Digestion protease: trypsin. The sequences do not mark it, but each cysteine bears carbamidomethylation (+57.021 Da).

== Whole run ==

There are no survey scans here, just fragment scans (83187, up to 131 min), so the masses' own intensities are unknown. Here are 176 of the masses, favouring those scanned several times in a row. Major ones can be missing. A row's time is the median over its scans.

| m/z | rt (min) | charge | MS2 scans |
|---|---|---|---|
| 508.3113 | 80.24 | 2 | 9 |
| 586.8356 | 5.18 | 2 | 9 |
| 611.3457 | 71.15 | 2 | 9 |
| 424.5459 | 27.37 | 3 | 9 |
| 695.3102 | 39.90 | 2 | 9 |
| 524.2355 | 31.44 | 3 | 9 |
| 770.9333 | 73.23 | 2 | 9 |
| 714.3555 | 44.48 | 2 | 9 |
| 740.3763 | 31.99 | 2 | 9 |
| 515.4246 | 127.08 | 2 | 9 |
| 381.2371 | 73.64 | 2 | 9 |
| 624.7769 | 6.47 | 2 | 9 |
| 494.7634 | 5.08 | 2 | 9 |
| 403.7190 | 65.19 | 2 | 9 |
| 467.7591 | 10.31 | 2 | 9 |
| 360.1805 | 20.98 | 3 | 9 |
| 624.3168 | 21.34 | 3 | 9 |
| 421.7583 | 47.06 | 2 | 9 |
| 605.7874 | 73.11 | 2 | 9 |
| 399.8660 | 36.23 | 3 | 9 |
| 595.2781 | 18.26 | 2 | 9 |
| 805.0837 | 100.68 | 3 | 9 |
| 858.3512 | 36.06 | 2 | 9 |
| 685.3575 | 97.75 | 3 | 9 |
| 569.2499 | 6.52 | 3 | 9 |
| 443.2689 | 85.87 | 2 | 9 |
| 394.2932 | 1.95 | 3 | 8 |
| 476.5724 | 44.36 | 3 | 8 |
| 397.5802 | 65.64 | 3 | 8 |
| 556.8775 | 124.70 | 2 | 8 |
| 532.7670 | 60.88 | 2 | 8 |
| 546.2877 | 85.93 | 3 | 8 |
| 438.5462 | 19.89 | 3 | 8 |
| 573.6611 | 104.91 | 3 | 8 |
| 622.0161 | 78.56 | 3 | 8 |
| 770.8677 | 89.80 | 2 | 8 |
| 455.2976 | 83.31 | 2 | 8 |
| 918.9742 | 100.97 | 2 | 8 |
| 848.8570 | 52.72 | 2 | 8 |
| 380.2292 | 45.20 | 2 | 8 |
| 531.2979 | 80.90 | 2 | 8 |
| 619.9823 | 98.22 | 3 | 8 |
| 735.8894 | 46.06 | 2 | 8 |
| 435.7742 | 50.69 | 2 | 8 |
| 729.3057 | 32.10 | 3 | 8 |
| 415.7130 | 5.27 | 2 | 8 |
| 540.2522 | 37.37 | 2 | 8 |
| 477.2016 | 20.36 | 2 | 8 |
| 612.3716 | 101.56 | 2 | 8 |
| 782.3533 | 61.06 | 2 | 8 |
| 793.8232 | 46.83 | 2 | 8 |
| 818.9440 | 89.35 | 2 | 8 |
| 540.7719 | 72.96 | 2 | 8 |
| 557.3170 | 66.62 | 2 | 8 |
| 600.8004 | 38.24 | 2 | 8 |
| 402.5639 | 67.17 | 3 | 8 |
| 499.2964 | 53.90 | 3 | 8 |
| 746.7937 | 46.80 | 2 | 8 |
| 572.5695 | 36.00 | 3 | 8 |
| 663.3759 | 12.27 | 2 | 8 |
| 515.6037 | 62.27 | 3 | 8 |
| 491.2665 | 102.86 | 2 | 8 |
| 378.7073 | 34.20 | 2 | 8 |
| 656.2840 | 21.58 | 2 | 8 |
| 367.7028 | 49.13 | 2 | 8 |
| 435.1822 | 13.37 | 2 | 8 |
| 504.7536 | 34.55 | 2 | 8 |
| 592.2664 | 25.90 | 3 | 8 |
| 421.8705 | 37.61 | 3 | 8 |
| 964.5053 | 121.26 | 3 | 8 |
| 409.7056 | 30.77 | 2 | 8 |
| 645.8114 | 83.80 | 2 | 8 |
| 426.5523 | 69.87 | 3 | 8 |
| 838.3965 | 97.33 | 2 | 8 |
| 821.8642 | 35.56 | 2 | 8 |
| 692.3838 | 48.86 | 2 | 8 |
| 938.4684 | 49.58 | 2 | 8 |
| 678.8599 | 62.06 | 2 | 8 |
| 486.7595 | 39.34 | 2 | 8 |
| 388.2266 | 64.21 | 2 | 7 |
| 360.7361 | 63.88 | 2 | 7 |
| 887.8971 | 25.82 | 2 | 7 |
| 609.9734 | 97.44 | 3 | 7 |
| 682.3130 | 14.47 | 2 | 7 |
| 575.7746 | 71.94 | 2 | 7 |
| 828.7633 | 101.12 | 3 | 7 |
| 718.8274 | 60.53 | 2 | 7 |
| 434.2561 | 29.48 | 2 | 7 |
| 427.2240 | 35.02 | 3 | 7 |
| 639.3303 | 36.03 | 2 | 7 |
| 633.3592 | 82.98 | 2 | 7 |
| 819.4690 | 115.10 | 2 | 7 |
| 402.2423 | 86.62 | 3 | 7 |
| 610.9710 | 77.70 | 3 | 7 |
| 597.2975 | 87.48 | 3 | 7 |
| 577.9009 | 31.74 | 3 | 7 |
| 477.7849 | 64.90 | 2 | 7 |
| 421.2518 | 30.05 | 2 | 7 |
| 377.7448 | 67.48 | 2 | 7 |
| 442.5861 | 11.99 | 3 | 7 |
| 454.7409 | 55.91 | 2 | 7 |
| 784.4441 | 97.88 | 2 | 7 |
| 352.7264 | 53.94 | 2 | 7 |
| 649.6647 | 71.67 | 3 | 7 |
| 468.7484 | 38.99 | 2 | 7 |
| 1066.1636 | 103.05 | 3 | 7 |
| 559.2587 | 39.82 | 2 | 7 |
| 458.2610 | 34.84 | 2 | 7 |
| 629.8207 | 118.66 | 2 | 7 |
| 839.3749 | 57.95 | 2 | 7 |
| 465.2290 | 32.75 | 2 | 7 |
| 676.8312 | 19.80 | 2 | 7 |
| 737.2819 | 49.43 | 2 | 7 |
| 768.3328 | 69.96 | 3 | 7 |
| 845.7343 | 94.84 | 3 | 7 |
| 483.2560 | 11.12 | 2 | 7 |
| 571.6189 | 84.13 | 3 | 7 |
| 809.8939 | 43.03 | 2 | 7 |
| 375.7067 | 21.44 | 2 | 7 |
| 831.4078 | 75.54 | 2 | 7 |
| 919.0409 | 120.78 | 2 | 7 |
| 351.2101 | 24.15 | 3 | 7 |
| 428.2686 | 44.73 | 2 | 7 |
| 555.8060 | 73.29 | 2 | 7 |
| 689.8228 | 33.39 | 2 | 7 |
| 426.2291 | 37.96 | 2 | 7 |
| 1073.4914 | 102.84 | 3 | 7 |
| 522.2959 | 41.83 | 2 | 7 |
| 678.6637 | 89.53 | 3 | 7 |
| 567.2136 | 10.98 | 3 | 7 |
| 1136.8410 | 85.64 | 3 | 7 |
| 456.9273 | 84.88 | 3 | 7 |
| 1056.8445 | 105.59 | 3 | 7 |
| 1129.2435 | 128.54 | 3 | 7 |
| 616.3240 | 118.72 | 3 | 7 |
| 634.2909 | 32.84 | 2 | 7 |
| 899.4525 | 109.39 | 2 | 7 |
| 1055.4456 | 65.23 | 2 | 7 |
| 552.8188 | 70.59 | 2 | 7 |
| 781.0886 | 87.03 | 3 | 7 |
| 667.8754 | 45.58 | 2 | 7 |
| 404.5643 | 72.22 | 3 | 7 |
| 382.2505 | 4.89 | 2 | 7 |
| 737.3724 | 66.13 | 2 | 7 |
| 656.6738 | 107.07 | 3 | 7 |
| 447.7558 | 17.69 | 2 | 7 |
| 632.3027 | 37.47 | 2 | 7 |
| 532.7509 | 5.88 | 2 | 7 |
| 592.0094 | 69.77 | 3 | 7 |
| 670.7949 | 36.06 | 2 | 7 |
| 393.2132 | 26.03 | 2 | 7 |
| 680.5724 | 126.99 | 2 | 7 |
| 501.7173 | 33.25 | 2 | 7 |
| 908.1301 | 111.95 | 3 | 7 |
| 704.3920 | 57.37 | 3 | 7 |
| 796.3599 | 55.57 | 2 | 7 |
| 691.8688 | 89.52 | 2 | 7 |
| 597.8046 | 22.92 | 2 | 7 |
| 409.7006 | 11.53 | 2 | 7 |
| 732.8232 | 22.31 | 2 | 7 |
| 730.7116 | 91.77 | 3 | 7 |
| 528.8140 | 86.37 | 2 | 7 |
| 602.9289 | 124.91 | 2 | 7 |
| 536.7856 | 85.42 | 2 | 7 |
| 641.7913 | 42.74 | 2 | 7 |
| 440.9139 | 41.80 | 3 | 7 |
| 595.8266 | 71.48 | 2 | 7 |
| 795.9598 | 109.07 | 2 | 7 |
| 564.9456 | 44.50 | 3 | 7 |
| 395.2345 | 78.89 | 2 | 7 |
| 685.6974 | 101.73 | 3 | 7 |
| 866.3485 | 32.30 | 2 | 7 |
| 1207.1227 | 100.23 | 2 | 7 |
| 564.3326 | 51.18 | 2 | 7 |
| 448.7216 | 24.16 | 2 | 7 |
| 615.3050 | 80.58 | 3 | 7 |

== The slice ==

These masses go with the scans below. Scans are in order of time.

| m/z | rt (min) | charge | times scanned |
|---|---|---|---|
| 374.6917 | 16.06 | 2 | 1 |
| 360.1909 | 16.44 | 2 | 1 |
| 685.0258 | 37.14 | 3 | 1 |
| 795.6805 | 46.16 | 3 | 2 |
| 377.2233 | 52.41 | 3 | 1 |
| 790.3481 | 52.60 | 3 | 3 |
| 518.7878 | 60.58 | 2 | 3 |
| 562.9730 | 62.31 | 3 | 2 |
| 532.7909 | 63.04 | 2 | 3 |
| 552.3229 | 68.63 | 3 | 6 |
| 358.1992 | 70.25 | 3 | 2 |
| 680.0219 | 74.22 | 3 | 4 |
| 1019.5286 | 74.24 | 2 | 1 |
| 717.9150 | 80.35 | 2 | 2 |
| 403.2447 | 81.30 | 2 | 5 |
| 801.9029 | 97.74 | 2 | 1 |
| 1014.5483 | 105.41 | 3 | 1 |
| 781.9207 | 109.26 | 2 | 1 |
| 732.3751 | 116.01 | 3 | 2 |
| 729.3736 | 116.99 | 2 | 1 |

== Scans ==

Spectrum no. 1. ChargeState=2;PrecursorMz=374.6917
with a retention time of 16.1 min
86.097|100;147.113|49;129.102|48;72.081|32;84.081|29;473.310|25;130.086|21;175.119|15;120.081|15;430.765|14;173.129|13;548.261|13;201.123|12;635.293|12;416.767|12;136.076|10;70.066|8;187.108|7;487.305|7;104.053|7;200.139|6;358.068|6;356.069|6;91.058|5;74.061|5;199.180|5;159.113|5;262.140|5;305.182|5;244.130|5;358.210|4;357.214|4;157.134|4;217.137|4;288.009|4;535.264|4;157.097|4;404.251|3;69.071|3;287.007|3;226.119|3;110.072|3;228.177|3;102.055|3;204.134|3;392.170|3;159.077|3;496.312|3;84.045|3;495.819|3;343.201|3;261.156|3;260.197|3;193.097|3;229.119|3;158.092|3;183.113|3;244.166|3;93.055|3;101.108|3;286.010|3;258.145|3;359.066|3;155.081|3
Shortlist:
* ISGVCGR [fairly high]
Fragment matches: 72.08 (immonium V), 86.10 (immonium L/I), 158.09 (y1-NH3), 173.13 (a2), 175.12 (y1), 183.11 (b2-H2O), 201.12 (b2), 226.12 (internal-SGV-H2O), 244.13 (internal-SGV), 258.15 (b3), 357.21 (b4), 392.17 (y3), 548.26 (y5), 635.29 (y6)

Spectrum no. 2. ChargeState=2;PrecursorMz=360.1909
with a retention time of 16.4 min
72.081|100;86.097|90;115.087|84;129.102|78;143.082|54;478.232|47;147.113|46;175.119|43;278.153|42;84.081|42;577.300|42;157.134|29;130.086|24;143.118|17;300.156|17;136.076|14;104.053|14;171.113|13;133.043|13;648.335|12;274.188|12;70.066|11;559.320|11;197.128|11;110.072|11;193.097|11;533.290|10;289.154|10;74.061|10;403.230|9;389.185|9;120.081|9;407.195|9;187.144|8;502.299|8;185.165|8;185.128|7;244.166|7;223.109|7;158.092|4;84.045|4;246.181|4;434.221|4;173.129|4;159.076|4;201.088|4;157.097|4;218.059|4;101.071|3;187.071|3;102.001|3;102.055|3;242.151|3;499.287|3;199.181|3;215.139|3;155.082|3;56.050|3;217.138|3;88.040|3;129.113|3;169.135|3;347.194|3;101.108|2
Shortlist:
* AAVAEMK [fairly high]
Fragment matches: 72.08 (immonium V), 84.05 (immonium E-H2O), 84.08 (immonium K-NH3), 101.11 (immonium K), 102.06 (immonium E), 104.05 (immonium M), 115.09 (a2), 129.10 (y1-H2O), 130.09 (y1-NH3), 143.08 (b2), 143.12 (internal-AV-CO), 147.11 (y1), 171.11 (internal-AV), 201.09 (internal-AE), 242.15 (b3), 278.15 (y2), 289.15 (y5^2), 300.16 (internal-VAE), 389.19 (y3-H2O), 407.20 (y3), 478.23 (y4), 577.30 (y5), 648.34 (y6)

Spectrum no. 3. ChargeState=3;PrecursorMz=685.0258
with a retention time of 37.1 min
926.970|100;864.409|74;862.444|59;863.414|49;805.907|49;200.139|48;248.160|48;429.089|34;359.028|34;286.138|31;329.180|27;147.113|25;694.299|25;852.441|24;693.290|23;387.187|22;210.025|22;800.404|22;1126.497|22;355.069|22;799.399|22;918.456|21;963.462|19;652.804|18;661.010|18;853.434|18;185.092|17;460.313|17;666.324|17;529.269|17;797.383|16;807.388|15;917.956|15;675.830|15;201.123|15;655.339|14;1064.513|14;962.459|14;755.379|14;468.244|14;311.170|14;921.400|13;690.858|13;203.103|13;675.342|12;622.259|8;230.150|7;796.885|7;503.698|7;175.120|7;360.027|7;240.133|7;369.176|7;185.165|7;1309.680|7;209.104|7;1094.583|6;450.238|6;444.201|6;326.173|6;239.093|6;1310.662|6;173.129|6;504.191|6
Shortlist:
* AKEITEASQNKYNDLVTK isolated at M+1 [high]
Fragment matches: 147.11 (y1), 173.13 (internal-VT-CO), 200.14 (b2), 201.12 (internal-VT), 230.15 (y2-H2O), 248.16 (y2), 311.17 (b3-H2O), 329.18 (b3), 460.31 (y4), 655.34 (y11^2), 661.01 (y17^3), 690.86 (y12^2), 755.38 (y13^2), 796.89 (b14^2), 797.38 (y14-NH3^2), 805.91 (y14^2), 852.44 (y7), 862.44 (y15^2), 917.96 (y16-H2O^2), 918.46 (y16-NH3^2), 926.97 (y16^2), 1094.58 (y9), 1309.68 (y11)

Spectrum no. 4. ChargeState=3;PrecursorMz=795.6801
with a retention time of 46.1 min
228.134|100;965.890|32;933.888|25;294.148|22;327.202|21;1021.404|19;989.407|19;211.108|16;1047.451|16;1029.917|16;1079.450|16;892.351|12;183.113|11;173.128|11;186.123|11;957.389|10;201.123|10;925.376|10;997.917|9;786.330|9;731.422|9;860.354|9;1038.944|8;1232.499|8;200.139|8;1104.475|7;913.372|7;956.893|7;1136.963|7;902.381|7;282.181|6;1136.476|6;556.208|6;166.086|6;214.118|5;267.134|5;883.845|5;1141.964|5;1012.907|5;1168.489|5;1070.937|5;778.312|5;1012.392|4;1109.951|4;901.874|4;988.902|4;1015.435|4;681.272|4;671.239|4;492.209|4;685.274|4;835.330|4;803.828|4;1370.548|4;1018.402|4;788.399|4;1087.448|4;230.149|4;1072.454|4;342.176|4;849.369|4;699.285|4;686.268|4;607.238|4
Shortlist:
* INVQFNNGEHGFDNKDM[Oxidation]DM[Oxidation]K [high]
Fragment matches: 186.12 (internal-NV-CO), 200.14 (a2), 211.11 (b2-NH3), 214.12 (internal-NV), 228.13 (b2), 230.15 (y2-CH4SO), 294.15 (y2), 327.20 (b3), 342.18 (internal-NVQ), 492.21 (y4-CH4SO), 556.21 (y4), 607.24 (y5-CH4SO), 671.24 (y5), 685.27 (y11^2), 778.31 (y13^2), 835.33 (y14^2), 860.35 (y15-CH4SO^2), 883.85 (y15-NH3^2), 892.35 (y15^2), 913.37 (y7), 933.89 (y16-CH4SO^2), 956.89 (y16-H2O^2), 957.39 (y16-H2O^2 13C), 965.89 (y16^2), 997.92 (y17-CH4SO^2), 1021.40 (y17-NH3^2), 1029.92 (y17^2), 1047.45 (y18-CH4SO^2), 1070.94 (y18-NH3^2), 1079.45 (y18^2), 1104.48 (y19-CH4SO^2), 1136.48 (y19^2), 1168.49 (y10-CH4SO), 1232.50 (y10)

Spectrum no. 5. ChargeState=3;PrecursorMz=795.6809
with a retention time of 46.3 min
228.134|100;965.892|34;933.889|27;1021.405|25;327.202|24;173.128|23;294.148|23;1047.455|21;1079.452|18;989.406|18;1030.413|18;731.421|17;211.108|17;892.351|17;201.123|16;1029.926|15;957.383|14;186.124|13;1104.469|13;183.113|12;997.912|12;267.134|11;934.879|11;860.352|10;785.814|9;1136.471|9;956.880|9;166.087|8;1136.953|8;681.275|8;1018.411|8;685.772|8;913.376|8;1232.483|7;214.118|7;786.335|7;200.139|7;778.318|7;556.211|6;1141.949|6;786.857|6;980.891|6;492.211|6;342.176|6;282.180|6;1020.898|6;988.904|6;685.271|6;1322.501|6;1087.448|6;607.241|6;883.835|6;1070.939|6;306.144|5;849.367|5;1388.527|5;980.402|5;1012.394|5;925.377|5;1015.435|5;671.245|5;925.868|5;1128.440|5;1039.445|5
The same precursor as scan 4 and at about the same time. Shared peaks include that scan's y10, y11^2, y13^2, y15^2, y16^2, y17^2, y18^2 and y19^2.
Shortlist:
* INVQFNNGEHGFDNKDM[Oxidation]DM[Oxidation]K [high]
Fragment matches: 186.12 (internal-NV-CO), 200.14 (a2), 211.11 (b2-NH3), 214.12 (internal-NV), 228.13 (b2), 294.15 (y2), 327.20 (b3), 342.18 (internal-NVQ), 492.21 (y4-CH4SO), 556.21 (y4), 607.24 (y5-CH4SO), 671.25 (y5), 685.27 (y11^2), 685.77 (y11^2 13C), 778.32 (y13^2), 860.35 (y15-CH4SO^2), 883.84 (y15-NH3^2), 892.35 (y15^2), 913.38 (y7), 933.89 (y16-CH4SO^2), 956.88 (y16-H2O^2), 957.38 (y16-NH3^2), 965.89 (y16^2), 997.91 (y17-CH4SO^2), 1020.90 (y17-H2O^2), 1021.41 (y17-NH3^2), 1029.93 (y17^2), 1047.46 (y18-CH4SO^2), 1070.94 (y18-NH3^2), 1079.45 (y18^2), 1104.47 (y19-CH4SO^2), 1136.47 (y19^2), 1232.48 (y10)

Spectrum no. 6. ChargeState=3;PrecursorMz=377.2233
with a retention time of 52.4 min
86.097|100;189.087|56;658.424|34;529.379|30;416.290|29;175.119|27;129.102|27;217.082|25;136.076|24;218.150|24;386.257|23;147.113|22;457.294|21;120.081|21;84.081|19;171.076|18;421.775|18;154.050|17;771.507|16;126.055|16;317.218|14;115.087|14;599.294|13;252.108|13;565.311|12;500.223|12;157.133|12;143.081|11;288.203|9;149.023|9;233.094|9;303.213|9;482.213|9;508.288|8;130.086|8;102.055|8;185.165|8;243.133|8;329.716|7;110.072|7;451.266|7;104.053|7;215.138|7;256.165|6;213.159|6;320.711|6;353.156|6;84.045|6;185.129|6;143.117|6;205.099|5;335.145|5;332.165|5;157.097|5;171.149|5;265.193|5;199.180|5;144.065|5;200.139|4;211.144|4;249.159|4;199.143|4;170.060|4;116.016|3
Shortlist:
* SEAALELIKR [high]
Fragment matches: 84.05 (immonium E-H2O), 84.08 (immonium K-NH3), 86.10 (immonium L/I), 102.06 (immonium E), 115.09 (internal-AA-CO), 143.08 (internal-AA), 157.13 (internal-AL-CO), 175.12 (y1), 185.13 (internal-AL), 189.09 (a2), 200.14 (y3-NH3^2), 215.14 (internal-LE-CO), 217.08 (b2), 243.13 (internal-LE), 256.17 (internal-AAL), 265.19 (y4^2), 303.21 (y2), 320.71 (y5-H2O^2), 329.72 (y5^2), 386.26 (y6^2), 421.78 (y7^2), 457.29 (y8^2), 529.38 (y4), 658.42 (y5), 771.51 (y6)

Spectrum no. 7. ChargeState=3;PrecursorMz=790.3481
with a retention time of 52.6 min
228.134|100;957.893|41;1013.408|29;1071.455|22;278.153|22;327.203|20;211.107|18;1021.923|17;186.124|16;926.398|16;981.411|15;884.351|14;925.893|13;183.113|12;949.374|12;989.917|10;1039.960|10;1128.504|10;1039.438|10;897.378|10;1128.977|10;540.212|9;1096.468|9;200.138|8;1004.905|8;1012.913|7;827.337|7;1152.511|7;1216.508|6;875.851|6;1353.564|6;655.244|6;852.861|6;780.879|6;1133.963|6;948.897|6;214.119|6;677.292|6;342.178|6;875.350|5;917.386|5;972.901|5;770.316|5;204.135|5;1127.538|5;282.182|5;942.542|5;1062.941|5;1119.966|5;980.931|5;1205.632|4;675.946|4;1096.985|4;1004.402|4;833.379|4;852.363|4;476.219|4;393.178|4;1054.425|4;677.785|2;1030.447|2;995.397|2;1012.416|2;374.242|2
Relative to scan 4, the neutral mass is about 16.00 Da lighter. Recurring here: scan 4's b2 and b3. Moved by the same mass: scan 4's y2 to 278.15, y4 to 540.21, y5 to 655.24, y7 to 897.38, y10 to 1216.51.
Shortlist:
* INVQFNNGEHGFDNKDM[Oxidation]DMK [high]
Fragment matches: 186.12 (internal-NV-CO), 200.14 (a2), 211.11 (b2-NH3), 214.12 (internal-NV), 228.13 (b2), 278.15 (y2), 327.20 (b3), 342.18 (internal-NVQ), 393.18 (y3), 476.22 (y4-CH4SO), 540.21 (y4), 655.24 (y5), 677.29 (y11^2), 770.32 (y13^2), 827.34 (y14^2), 833.38 (y7-CH4SO), 852.36 (y15-CH4SO^2), 852.86 (y15-CH4SO^2 13C), 875.35 (y15-H2O^2), 875.85 (y15-NH3^2), 884.35 (y15^2), 897.38 (y7), 925.89 (y16-CH4SO^2), 926.40 (y16-CH4SO^2 13C), 948.90 (y16-H2O^2), 949.37 (y16-NH3^2), 957.89 (y16^2), 989.92 (y17-CH4SO^2), 1012.42 (y8), 1012.91 (y17-H2O^2), 1013.41 (y17-NH3^2), 1021.92 (y17^2), 1062.94 (y18-NH3^2), 1071.46 (y18^2), 1119.97 (y19-NH3^2), 1216.51 (y10), 1353.56 (y11)

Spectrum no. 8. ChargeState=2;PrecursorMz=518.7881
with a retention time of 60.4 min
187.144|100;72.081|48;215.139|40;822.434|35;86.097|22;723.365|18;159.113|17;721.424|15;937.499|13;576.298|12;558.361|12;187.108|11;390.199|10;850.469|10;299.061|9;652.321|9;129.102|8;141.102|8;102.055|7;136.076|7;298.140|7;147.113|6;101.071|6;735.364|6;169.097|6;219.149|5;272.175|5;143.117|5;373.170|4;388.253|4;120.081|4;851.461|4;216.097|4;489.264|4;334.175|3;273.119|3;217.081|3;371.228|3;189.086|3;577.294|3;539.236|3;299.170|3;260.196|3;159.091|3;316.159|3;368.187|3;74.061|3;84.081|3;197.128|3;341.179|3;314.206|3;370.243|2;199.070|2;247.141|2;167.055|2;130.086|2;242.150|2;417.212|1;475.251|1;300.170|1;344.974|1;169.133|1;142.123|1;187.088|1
Shortlist:
* VSEYGLQLK [high]
Fragment matches: 72.08 (immonium V), 84.08 (immonium K-NH3), 86.10 (immonium L/I), 101.07 (immonium Q), 102.06 (immonium E), 129.10 (y1-H2O), 130.09 (y1-NH3), 136.08 (immonium Y), 147.11 (y1), 159.11 (a2), 169.10 (b2-H2O), 187.11 (b2), 260.20 (y2), 298.14 (b3-H2O), 299.17 (internal-GLQ), 334.18 (internal-YGL), 370.24 (y3-H2O), 371.23 (y3-NH3), 388.25 (y3), 558.36 (y5), 721.42 (y6), 850.47 (y7), 937.50 (y8)

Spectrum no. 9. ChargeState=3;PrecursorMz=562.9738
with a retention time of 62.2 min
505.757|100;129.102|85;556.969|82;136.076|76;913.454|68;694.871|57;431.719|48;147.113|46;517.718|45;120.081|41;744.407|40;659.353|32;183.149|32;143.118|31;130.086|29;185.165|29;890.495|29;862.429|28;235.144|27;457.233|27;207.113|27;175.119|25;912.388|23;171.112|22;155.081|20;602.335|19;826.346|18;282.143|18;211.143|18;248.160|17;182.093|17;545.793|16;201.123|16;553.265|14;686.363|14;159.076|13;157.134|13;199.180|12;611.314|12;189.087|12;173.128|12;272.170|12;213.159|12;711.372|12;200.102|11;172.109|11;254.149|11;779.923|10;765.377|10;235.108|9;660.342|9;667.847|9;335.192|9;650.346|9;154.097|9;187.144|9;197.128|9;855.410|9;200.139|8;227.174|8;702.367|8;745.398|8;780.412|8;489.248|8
Shortlist:
* QAVANLIDREELSTK [high]
Fragment matches: 129.10 (y1-H2O), 130.09 (y1-NH3), 147.11 (y1), 172.11 (a2), 182.09 (b2-H2O), 200.10 (b2), 248.16 (y2), 282.14 (b3-NH3), 335.19 (y3), 489.25 (y8^2), 545.79 (y9^2), 556.97 (precursor-H2O^3), 602.34 (y10^2), 611.31 (b11-H2O^2), 650.35 (y11-H2O^2), 659.35 (y11^2), 686.36 (y12-NH3^2), 694.87 (y12^2), 711.37 (b13-H2O^2), 744.41 (y13^2), 779.92 (y14^2)

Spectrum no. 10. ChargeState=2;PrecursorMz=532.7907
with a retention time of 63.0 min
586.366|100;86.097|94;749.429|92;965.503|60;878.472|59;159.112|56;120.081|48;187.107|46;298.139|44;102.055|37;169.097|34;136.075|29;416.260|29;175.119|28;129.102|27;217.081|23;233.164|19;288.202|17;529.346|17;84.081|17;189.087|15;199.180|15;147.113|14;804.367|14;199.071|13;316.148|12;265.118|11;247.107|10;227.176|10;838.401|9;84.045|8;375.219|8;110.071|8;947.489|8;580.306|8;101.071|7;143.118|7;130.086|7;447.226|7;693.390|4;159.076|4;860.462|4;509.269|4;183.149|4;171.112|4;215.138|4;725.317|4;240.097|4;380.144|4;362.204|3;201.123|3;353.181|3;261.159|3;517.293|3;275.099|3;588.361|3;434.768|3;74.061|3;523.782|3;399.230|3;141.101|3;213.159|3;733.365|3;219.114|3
Shortlist:
* VSEYGLQLR [high]
Fragment matches: 84.05 (immonium E-H2O), 86.10 (immonium L/I), 101.07 (immonium Q), 102.06 (immonium E), 136.08 (immonium Y), 143.12 (internal-GL-CO), 159.11 (a2), 169.10 (b2-H2O), 171.11 (internal-GL), 175.12 (y1), 187.11 (b2), 189.09 (internal-SE-CO), 199.07 (internal-SE-H2O), 217.08 (internal-SE), 288.20 (y2), 298.14 (b3-H2O), 316.15 (b3), 375.22 (y6^2), 380.14 (internal-SEY), 399.23 (y3-NH3), 416.26 (y3), 523.78 (precursor-H2O^2), 529.35 (y4), 586.37 (y5), 749.43 (y6), 860.46 (y7-H2O), 878.47 (y7), 947.49 (y8-H2O), 965.50 (y8)

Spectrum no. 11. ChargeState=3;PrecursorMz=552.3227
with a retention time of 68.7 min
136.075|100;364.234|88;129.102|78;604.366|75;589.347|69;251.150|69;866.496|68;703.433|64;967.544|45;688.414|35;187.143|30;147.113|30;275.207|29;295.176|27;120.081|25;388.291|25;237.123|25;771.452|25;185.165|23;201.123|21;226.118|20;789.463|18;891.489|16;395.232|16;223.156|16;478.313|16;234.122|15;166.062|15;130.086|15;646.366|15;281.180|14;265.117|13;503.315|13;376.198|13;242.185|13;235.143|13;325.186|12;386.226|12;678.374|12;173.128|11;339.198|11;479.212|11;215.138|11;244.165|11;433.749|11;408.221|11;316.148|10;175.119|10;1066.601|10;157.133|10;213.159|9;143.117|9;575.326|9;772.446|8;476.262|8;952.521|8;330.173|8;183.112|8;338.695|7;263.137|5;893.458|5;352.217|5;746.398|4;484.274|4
Shortlist:
* IQVHPYKSILSELK [fairly high]
Fragment matches: 129.10 (y1-H2O), 130.09 (y1-NH3), 136.08 (immonium Y), 147.11 (y1), 242.19 (y2-H2O), 295.18 (y5^2), 395.23 (y7^2), 433.75 (b7^2), 575.33 (b5), 589.35 (y5), 771.45 (y13^2), 772.45 (y7-NH3), 789.46 (y7), 866.50 (b7), 1066.60 (b9)

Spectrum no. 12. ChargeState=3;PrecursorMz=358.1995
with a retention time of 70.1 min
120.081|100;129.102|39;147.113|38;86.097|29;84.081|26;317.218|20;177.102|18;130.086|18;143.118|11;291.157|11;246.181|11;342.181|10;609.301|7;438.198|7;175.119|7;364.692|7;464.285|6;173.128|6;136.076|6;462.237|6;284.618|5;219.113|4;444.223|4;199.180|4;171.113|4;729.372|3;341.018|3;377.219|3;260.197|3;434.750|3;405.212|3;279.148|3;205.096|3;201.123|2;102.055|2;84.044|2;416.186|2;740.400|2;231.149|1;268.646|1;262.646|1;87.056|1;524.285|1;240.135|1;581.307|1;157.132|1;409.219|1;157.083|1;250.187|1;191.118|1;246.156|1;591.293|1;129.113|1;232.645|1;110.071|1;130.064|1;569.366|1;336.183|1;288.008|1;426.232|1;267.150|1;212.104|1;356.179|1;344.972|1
Shortlist:
* GFKEFFAVK [high]
Fragment matches: 84.04 (immonium E-H2O), 84.08 (immonium K-NH3), 102.06 (immonium E), 120.08 (immonium F), 129.10 (y1-H2O), 130.09 (y1-NH3), 143.12 (internal-AV-CO), 147.11 (y1), 171.11 (internal-AV), 177.10 (a2), 191.12 (internal-FA-CO), 205.10 (b2), 219.11 (internal-FA), 232.65 (y4^2), 246.18 (y2), 317.22 (y3), 405.21 (internal-FKE), 426.23 (y7-NH3^2), 434.75 (y7^2), 444.22 (b4-H2O), 462.24 (b4), 464.29 (y4), 581.31 (a5), 591.29 (b5-H2O), 609.30 (b5), 740.40 (y6)

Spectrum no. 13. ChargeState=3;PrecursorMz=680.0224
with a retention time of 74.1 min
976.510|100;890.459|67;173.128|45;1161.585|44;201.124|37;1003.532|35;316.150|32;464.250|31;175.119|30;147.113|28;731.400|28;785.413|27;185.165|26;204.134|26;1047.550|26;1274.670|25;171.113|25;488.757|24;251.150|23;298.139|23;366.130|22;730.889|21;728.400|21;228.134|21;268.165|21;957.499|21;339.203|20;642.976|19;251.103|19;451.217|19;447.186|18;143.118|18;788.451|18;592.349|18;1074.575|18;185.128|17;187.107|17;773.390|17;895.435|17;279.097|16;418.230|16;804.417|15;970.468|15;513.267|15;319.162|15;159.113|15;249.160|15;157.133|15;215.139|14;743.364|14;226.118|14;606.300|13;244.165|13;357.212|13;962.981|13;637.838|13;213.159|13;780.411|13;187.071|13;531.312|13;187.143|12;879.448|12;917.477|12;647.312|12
Shortlist:
* LSDYVSVINAPTADKPYGK [high]
Fragment matches: 147.11 (y1), 173.13 (a2), 187.11 (y2-NH3), 201.12 (b2), 204.13 (y2), 298.14 (b3-H2O), 316.15 (b3), 366.13 (internal-SDY), 464.25 (y4), 488.76 (y9^2), 513.27 (internal-PTADK), 592.35 (y5), 637.84 (y12^2), 730.89 (y14^2), 879.45 (y8), 962.98 (y18^2), 976.51 (y9), 1047.55 (y10), 1161.59 (y11), 1274.67 (y12)

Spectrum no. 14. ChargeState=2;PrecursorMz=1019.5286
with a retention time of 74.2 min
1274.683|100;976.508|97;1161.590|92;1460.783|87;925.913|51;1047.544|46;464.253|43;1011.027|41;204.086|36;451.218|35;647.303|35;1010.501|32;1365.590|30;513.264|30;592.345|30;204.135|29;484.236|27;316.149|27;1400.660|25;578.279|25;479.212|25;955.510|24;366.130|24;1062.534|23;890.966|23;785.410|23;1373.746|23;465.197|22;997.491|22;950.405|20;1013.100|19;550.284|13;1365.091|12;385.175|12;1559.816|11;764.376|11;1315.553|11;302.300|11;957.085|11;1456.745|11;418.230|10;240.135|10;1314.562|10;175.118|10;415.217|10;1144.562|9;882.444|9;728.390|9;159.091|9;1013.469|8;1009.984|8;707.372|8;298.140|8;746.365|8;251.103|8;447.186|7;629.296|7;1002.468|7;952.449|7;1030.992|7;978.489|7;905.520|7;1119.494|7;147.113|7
Same neutral mass as scan 13, at another charge and at about the same time. The peaks in common include that scan's y1, y2, y4, y5, y9, y10, y11 and y12.
Shortlist:
* LSDYVSVINAPTADKPYGK [high]
Fragment matches: 147.11 (y1), 204.14 (y2), 298.14 (b3-H2O), 316.15 (b3), 366.13 (internal-SDY), 451.22 (a4), 464.25 (y4), 465.20 (internal-SDYV), 479.21 (b4), 513.26 (internal-PTADK), 550.28 (a5), 578.28 (b5), 592.35 (y5), 647.30 (b6-H2O), 707.37 (y6), 746.37 (b7-H2O), 764.38 (b7), 976.51 (y9), 1011.03 (precursor-NH3^2), 1047.54 (y10), 1062.53 (b10), 1144.56 (y11-NH3), 1161.59 (y11), 1274.68 (y12), 1373.75 (y13), 1460.78 (y14), 1559.82 (y15)

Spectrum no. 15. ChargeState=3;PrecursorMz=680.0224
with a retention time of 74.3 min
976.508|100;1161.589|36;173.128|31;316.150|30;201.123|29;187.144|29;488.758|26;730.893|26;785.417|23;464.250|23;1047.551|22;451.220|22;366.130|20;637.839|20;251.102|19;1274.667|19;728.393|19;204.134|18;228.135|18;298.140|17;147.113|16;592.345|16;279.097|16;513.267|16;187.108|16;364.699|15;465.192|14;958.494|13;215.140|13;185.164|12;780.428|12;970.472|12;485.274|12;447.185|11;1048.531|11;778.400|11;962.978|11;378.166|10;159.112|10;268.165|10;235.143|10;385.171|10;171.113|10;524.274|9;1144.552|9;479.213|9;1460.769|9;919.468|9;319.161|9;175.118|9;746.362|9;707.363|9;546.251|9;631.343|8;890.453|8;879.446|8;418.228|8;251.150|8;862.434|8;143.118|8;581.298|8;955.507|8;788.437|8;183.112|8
The same precursor as scan 13 and at about the same time. Recurring here: scan 13's y9, y9^2, y10, y11, y12, y12^2, y14^2 and y18^2.
Shortlist:
* LSDYVSVINAPTADKPYGK [high]
Fragment matches: 147.11 (y1), 173.13 (a2), 183.11 (b2-H2O), 187.11 (y2-NH3), 201.12 (b2), 204.13 (y2), 228.14 (internal-IN), 251.10 (internal-DY-CO), 279.10 (internal-DY), 298.14 (b3-H2O), 316.15 (b3), 366.13 (internal-SDY), 378.17 (internal-DYV), 385.17 (internal-PTAD), 451.22 (a4), 464.25 (y4), 479.21 (b4), 488.76 (y9^2), 513.27 (internal-PTADK), 524.27 (y10^2), 581.30 (y11^2), 592.35 (y5), 637.84 (y12^2), 707.36 (y6), 730.89 (y14^2), 746.36 (b7-H2O), 778.40 (y7), 780.43 (y15^2), 862.43 (y8-NH3), 879.45 (y8), 919.47 (y17^2), 958.49 (y9-H2O), 962.98 (y18^2), 976.51 (y9), 1047.55 (y10), 1144.55 (y11-NH3), 1161.59 (y11), 1274.67 (y12), 1460.77 (y14)

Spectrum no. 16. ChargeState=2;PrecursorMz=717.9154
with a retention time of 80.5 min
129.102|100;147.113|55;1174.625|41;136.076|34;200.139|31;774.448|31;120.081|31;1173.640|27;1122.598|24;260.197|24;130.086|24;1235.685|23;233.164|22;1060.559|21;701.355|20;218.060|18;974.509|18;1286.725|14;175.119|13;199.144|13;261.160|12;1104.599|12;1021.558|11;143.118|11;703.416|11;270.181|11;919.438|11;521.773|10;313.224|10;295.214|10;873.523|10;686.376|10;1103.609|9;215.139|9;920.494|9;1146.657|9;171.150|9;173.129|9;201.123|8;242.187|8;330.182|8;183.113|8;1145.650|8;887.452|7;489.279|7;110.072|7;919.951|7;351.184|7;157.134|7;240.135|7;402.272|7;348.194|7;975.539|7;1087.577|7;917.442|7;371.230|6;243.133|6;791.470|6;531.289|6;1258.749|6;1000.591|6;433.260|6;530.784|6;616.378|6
Shortlist:
* AKLTTEEFIAAIK [high]
Fragment matches: 120.08 (immonium F), 129.10 (y1-H2O), 130.09 (y1-NH3), 147.11 (y1), 183.11 (b2-NH3), 200.14 (b2), 242.19 (y2-H2O), 260.20 (y2), 295.21 (b3-H2O), 313.22 (b3), 402.27 (y4), 774.45 (y7-NH3), 791.47 (y7), 1021.56 (y9), 1087.58 (b10-NH3), 1104.60 (b10), 1122.60 (y10), 1235.69 (y11)

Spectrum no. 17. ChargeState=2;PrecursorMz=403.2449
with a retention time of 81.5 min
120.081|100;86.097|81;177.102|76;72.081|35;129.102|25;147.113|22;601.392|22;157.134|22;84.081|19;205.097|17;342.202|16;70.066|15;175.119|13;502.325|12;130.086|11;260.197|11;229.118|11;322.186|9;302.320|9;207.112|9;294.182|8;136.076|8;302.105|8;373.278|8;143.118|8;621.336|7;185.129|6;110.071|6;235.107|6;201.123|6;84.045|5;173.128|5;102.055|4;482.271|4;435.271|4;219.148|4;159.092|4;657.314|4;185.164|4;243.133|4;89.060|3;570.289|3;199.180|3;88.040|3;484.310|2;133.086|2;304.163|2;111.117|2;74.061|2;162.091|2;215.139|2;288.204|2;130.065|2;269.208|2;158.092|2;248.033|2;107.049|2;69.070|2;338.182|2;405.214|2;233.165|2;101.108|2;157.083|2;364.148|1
Shortlist:
* GFVELLK [fairly high]
Fragment matches: 72.08 (immonium V), 84.05 (immonium E-H2O), 84.08 (immonium K-NH3), 86.10 (immonium L/I), 101.11 (immonium K), 102.06 (immonium E), 120.08 (immonium F), 129.10 (y1-H2O), 130.09 (y1-NH3), 147.11 (y1), 177.10 (a2), 201.12 (internal-VE-CO), 205.10 (b2), 215.14 (internal-EL-CO), 229.12 (internal-VE), 243.13 (internal-EL), 260.20 (y2), 304.16 (b3), 342.20 (internal-VEL), 373.28 (y3), 484.31 (y4-H2O), 502.33 (y4), 601.39 (y5)

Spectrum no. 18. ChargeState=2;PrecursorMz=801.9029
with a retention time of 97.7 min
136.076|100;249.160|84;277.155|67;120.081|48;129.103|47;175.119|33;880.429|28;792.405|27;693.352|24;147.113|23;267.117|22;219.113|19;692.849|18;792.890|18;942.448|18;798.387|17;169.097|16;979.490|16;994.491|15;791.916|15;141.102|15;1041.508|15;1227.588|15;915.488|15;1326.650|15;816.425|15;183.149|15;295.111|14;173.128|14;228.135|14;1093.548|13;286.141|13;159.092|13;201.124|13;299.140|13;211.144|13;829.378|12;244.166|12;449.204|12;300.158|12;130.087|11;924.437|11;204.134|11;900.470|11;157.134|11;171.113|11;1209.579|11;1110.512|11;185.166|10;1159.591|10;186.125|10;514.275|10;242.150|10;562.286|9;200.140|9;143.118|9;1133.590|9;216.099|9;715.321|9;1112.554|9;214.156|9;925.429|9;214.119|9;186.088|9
Shortlist:
* IYVDAVINHMSGNAV [high]
Fragment matches: 136.08 (immonium Y), 171.11 (y2-H2O), 249.16 (a2), 277.16 (b2), 286.14 (y3-NH3), 449.20 (internal-YVDA), 562.29 (b5), 715.32 (y7), 792.89 (precursor-H2O^2), 924.44 (y9-H2O), 925.43 (y9-NH3), 942.45 (y9), 1041.51 (y10), 1112.55 (y11), 1209.58 (y12-H2O), 1227.59 (y12), 1326.65 (y13)

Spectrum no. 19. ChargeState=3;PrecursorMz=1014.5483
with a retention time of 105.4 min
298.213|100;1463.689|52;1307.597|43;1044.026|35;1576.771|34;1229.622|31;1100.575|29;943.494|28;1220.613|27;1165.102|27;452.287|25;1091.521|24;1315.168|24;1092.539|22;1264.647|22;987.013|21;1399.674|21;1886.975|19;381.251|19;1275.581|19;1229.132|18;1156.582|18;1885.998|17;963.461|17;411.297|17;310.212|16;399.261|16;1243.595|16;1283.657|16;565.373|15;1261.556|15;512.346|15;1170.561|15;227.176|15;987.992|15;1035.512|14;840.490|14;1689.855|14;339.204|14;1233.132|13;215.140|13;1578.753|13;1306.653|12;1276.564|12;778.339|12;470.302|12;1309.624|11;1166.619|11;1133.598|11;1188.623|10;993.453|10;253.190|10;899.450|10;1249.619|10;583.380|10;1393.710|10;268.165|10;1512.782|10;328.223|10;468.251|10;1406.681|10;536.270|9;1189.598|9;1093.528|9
Shortlist:
* AILLTAQELNSPVILGVSEGAGKYM[Oxidation]TGYK isolated at M+2 [high]
Fragment matches: 215.14 (internal-LT), 227.18 (internal-IL), 298.21 (b3), 310.21 (internal-PVI), 328.22 (internal-LLT), 399.26 (internal-LLTA), 411.30 (b4), 468.25 (y4), 512.35 (b5), 565.37 (b6-H2O), 583.38 (b6), 778.34 (y6), 840.49 (b8), 943.49 (y18^2), 963.46 (y8), 987.01 (y19^2), 1035.51 (y20-NH3^2), 1044.03 (y20^2), 1091.52 (y10), 1100.58 (y21^2), 1156.58 (y22-NH3^2), 1165.10 (y22^2), 1220.61 (y23-NH3^2), 1229.13 (y23^2), 1243.60 (y12-CH4SO), 1264.65 (y24^2), 1306.65 (y25-NH3^2), 1307.60 (y12), 1315.17 (y25^2), 1406.68 (y13), 1463.69 (y14), 1512.78 (y15-CH4SO), 1576.77 (y15), 1689.86 (y16), 1886.00 (y18)

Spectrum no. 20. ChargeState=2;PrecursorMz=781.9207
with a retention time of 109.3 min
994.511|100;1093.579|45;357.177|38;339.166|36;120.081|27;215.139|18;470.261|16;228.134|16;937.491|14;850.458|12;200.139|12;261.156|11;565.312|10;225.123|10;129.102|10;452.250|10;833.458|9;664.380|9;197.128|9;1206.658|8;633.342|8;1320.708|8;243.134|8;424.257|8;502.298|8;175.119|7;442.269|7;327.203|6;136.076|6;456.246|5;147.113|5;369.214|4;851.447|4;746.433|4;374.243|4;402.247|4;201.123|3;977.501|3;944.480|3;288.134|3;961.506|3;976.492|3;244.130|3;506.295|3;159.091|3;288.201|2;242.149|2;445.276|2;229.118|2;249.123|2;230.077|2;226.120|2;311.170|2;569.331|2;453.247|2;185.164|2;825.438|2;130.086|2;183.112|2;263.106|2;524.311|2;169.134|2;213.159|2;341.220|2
Shortlist:
* EINLVGSWVYNLR [high]
Fragment matches: 136.08 (immonium Y), 159.09 (immonium W), 175.12 (y1), 185.16 (internal-LV-CO), 200.14 (internal-IN-CO), 213.16 (internal-LV), 215.14 (a2), 225.12 (b2-H2O), 226.12 (internal-VGS-H2O), 228.13 (internal-IN), 243.13 (b2), 244.13 (internal-VGS), 288.20 (y2), 327.20 (internal-NLV), 339.17 (b3-H2O), 341.22 (internal-INL), 357.18 (b3), 402.25 (y3), 442.27 (a4), 452.25 (b4-H2O), 470.26 (b4), 565.31 (y4), 569.33 (b5), 664.38 (y5), 850.46 (y6), 937.49 (y7), 976.49 (y8-H2O), 977.50 (y8-H2O 13C), 994.51 (y8), 1093.58 (y9), 1206.66 (y10), 1320.71 (y11)

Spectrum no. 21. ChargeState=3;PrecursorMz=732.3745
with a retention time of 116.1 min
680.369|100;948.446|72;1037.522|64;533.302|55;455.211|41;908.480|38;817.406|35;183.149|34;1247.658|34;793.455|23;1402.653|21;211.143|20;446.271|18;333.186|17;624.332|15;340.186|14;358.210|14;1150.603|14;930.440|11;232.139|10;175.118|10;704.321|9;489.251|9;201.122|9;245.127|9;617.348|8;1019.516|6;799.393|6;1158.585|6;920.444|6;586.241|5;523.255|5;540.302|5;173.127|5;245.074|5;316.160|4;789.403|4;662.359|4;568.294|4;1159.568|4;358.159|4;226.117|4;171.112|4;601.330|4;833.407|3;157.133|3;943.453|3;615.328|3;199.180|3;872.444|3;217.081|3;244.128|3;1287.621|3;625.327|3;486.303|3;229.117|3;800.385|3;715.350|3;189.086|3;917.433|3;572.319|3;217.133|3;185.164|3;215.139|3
Shortlist: no reliable match

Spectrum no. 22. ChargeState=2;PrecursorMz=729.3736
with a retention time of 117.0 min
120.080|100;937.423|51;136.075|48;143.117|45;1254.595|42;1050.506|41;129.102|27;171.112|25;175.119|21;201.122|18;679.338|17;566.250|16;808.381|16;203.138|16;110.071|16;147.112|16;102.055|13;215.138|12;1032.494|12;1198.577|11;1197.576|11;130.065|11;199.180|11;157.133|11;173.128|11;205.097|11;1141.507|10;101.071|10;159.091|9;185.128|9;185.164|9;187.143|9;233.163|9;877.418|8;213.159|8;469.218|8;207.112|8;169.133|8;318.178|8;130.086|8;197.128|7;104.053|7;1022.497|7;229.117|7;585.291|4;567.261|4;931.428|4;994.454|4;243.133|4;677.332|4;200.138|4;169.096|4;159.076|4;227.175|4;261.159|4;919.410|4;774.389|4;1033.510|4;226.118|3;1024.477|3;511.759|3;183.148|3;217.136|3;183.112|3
Shortlist:
* LDEHALEELFGIA isolated at M+1 [high]
Fragment matches: 102.06 (immonium E), 110.07 (immonium H), 120.08 (immonium F), 143.12 (internal-GI-CO), 171.11 (internal-GI), 185.13 (y2-H2O), 201.12 (a2), 203.14 (y2), 205.10 (internal-FG), 215.14 (internal-LE-CO), 229.12 (b2), 233.16 (internal-LF-CO), 243.13 (internal-LE), 261.16 (internal-LF), 318.18 (internal-LFG), 469.22 (b8^2), 566.25 (b5), 679.34 (b6), 808.38 (b7), 919.41 (b8-H2O), 937.42 (b8), 1032.49 (b9-H2O), 1050.51 (b9), 1197.58 (b10), 1198.58 (b10 13C), 1254.60 (b11)

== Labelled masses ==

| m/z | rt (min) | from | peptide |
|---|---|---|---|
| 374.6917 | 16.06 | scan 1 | ISGVCGR |
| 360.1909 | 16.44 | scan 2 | AAVAEMK |
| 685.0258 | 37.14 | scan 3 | AKEITEASQNKYNDLVTK isolated at M+1 |
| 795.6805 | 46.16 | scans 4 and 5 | INVQFNNGEHGFDNKDM[Oxidation]DM[Oxidation]K |
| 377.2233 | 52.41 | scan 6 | SEAALELIKR |
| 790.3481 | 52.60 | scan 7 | INVQFNNGEHGFDNKDM[Oxidation]DMK |
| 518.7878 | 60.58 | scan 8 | VSEYGLQLK |
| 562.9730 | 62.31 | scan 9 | QAVANLIDREELSTK |
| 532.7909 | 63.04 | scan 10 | VSEYGLQLR |
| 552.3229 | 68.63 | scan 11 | IQVHPYKSILSELK |
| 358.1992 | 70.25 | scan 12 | GFKEFFAVK |
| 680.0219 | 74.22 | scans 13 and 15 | LSDYVSVINAPTADKPYGK |
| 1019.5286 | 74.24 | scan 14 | LSDYVSVINAPTADKPYGK |
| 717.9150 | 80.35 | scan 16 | AKLTTEEFIAAIK |
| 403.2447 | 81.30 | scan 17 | GFVELLK |
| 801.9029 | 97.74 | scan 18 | IYVDAVINHMSGNAV |
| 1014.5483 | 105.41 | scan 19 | AILLTAQELNSPVILGVSEGAGKYM[Oxidation]TGYK isolated at M+2 |
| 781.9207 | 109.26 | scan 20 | EINLVGSWVYNLR |
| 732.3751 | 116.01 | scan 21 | unassigned |
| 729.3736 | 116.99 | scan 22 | LDEHALEELFGIA isolated at M+1 |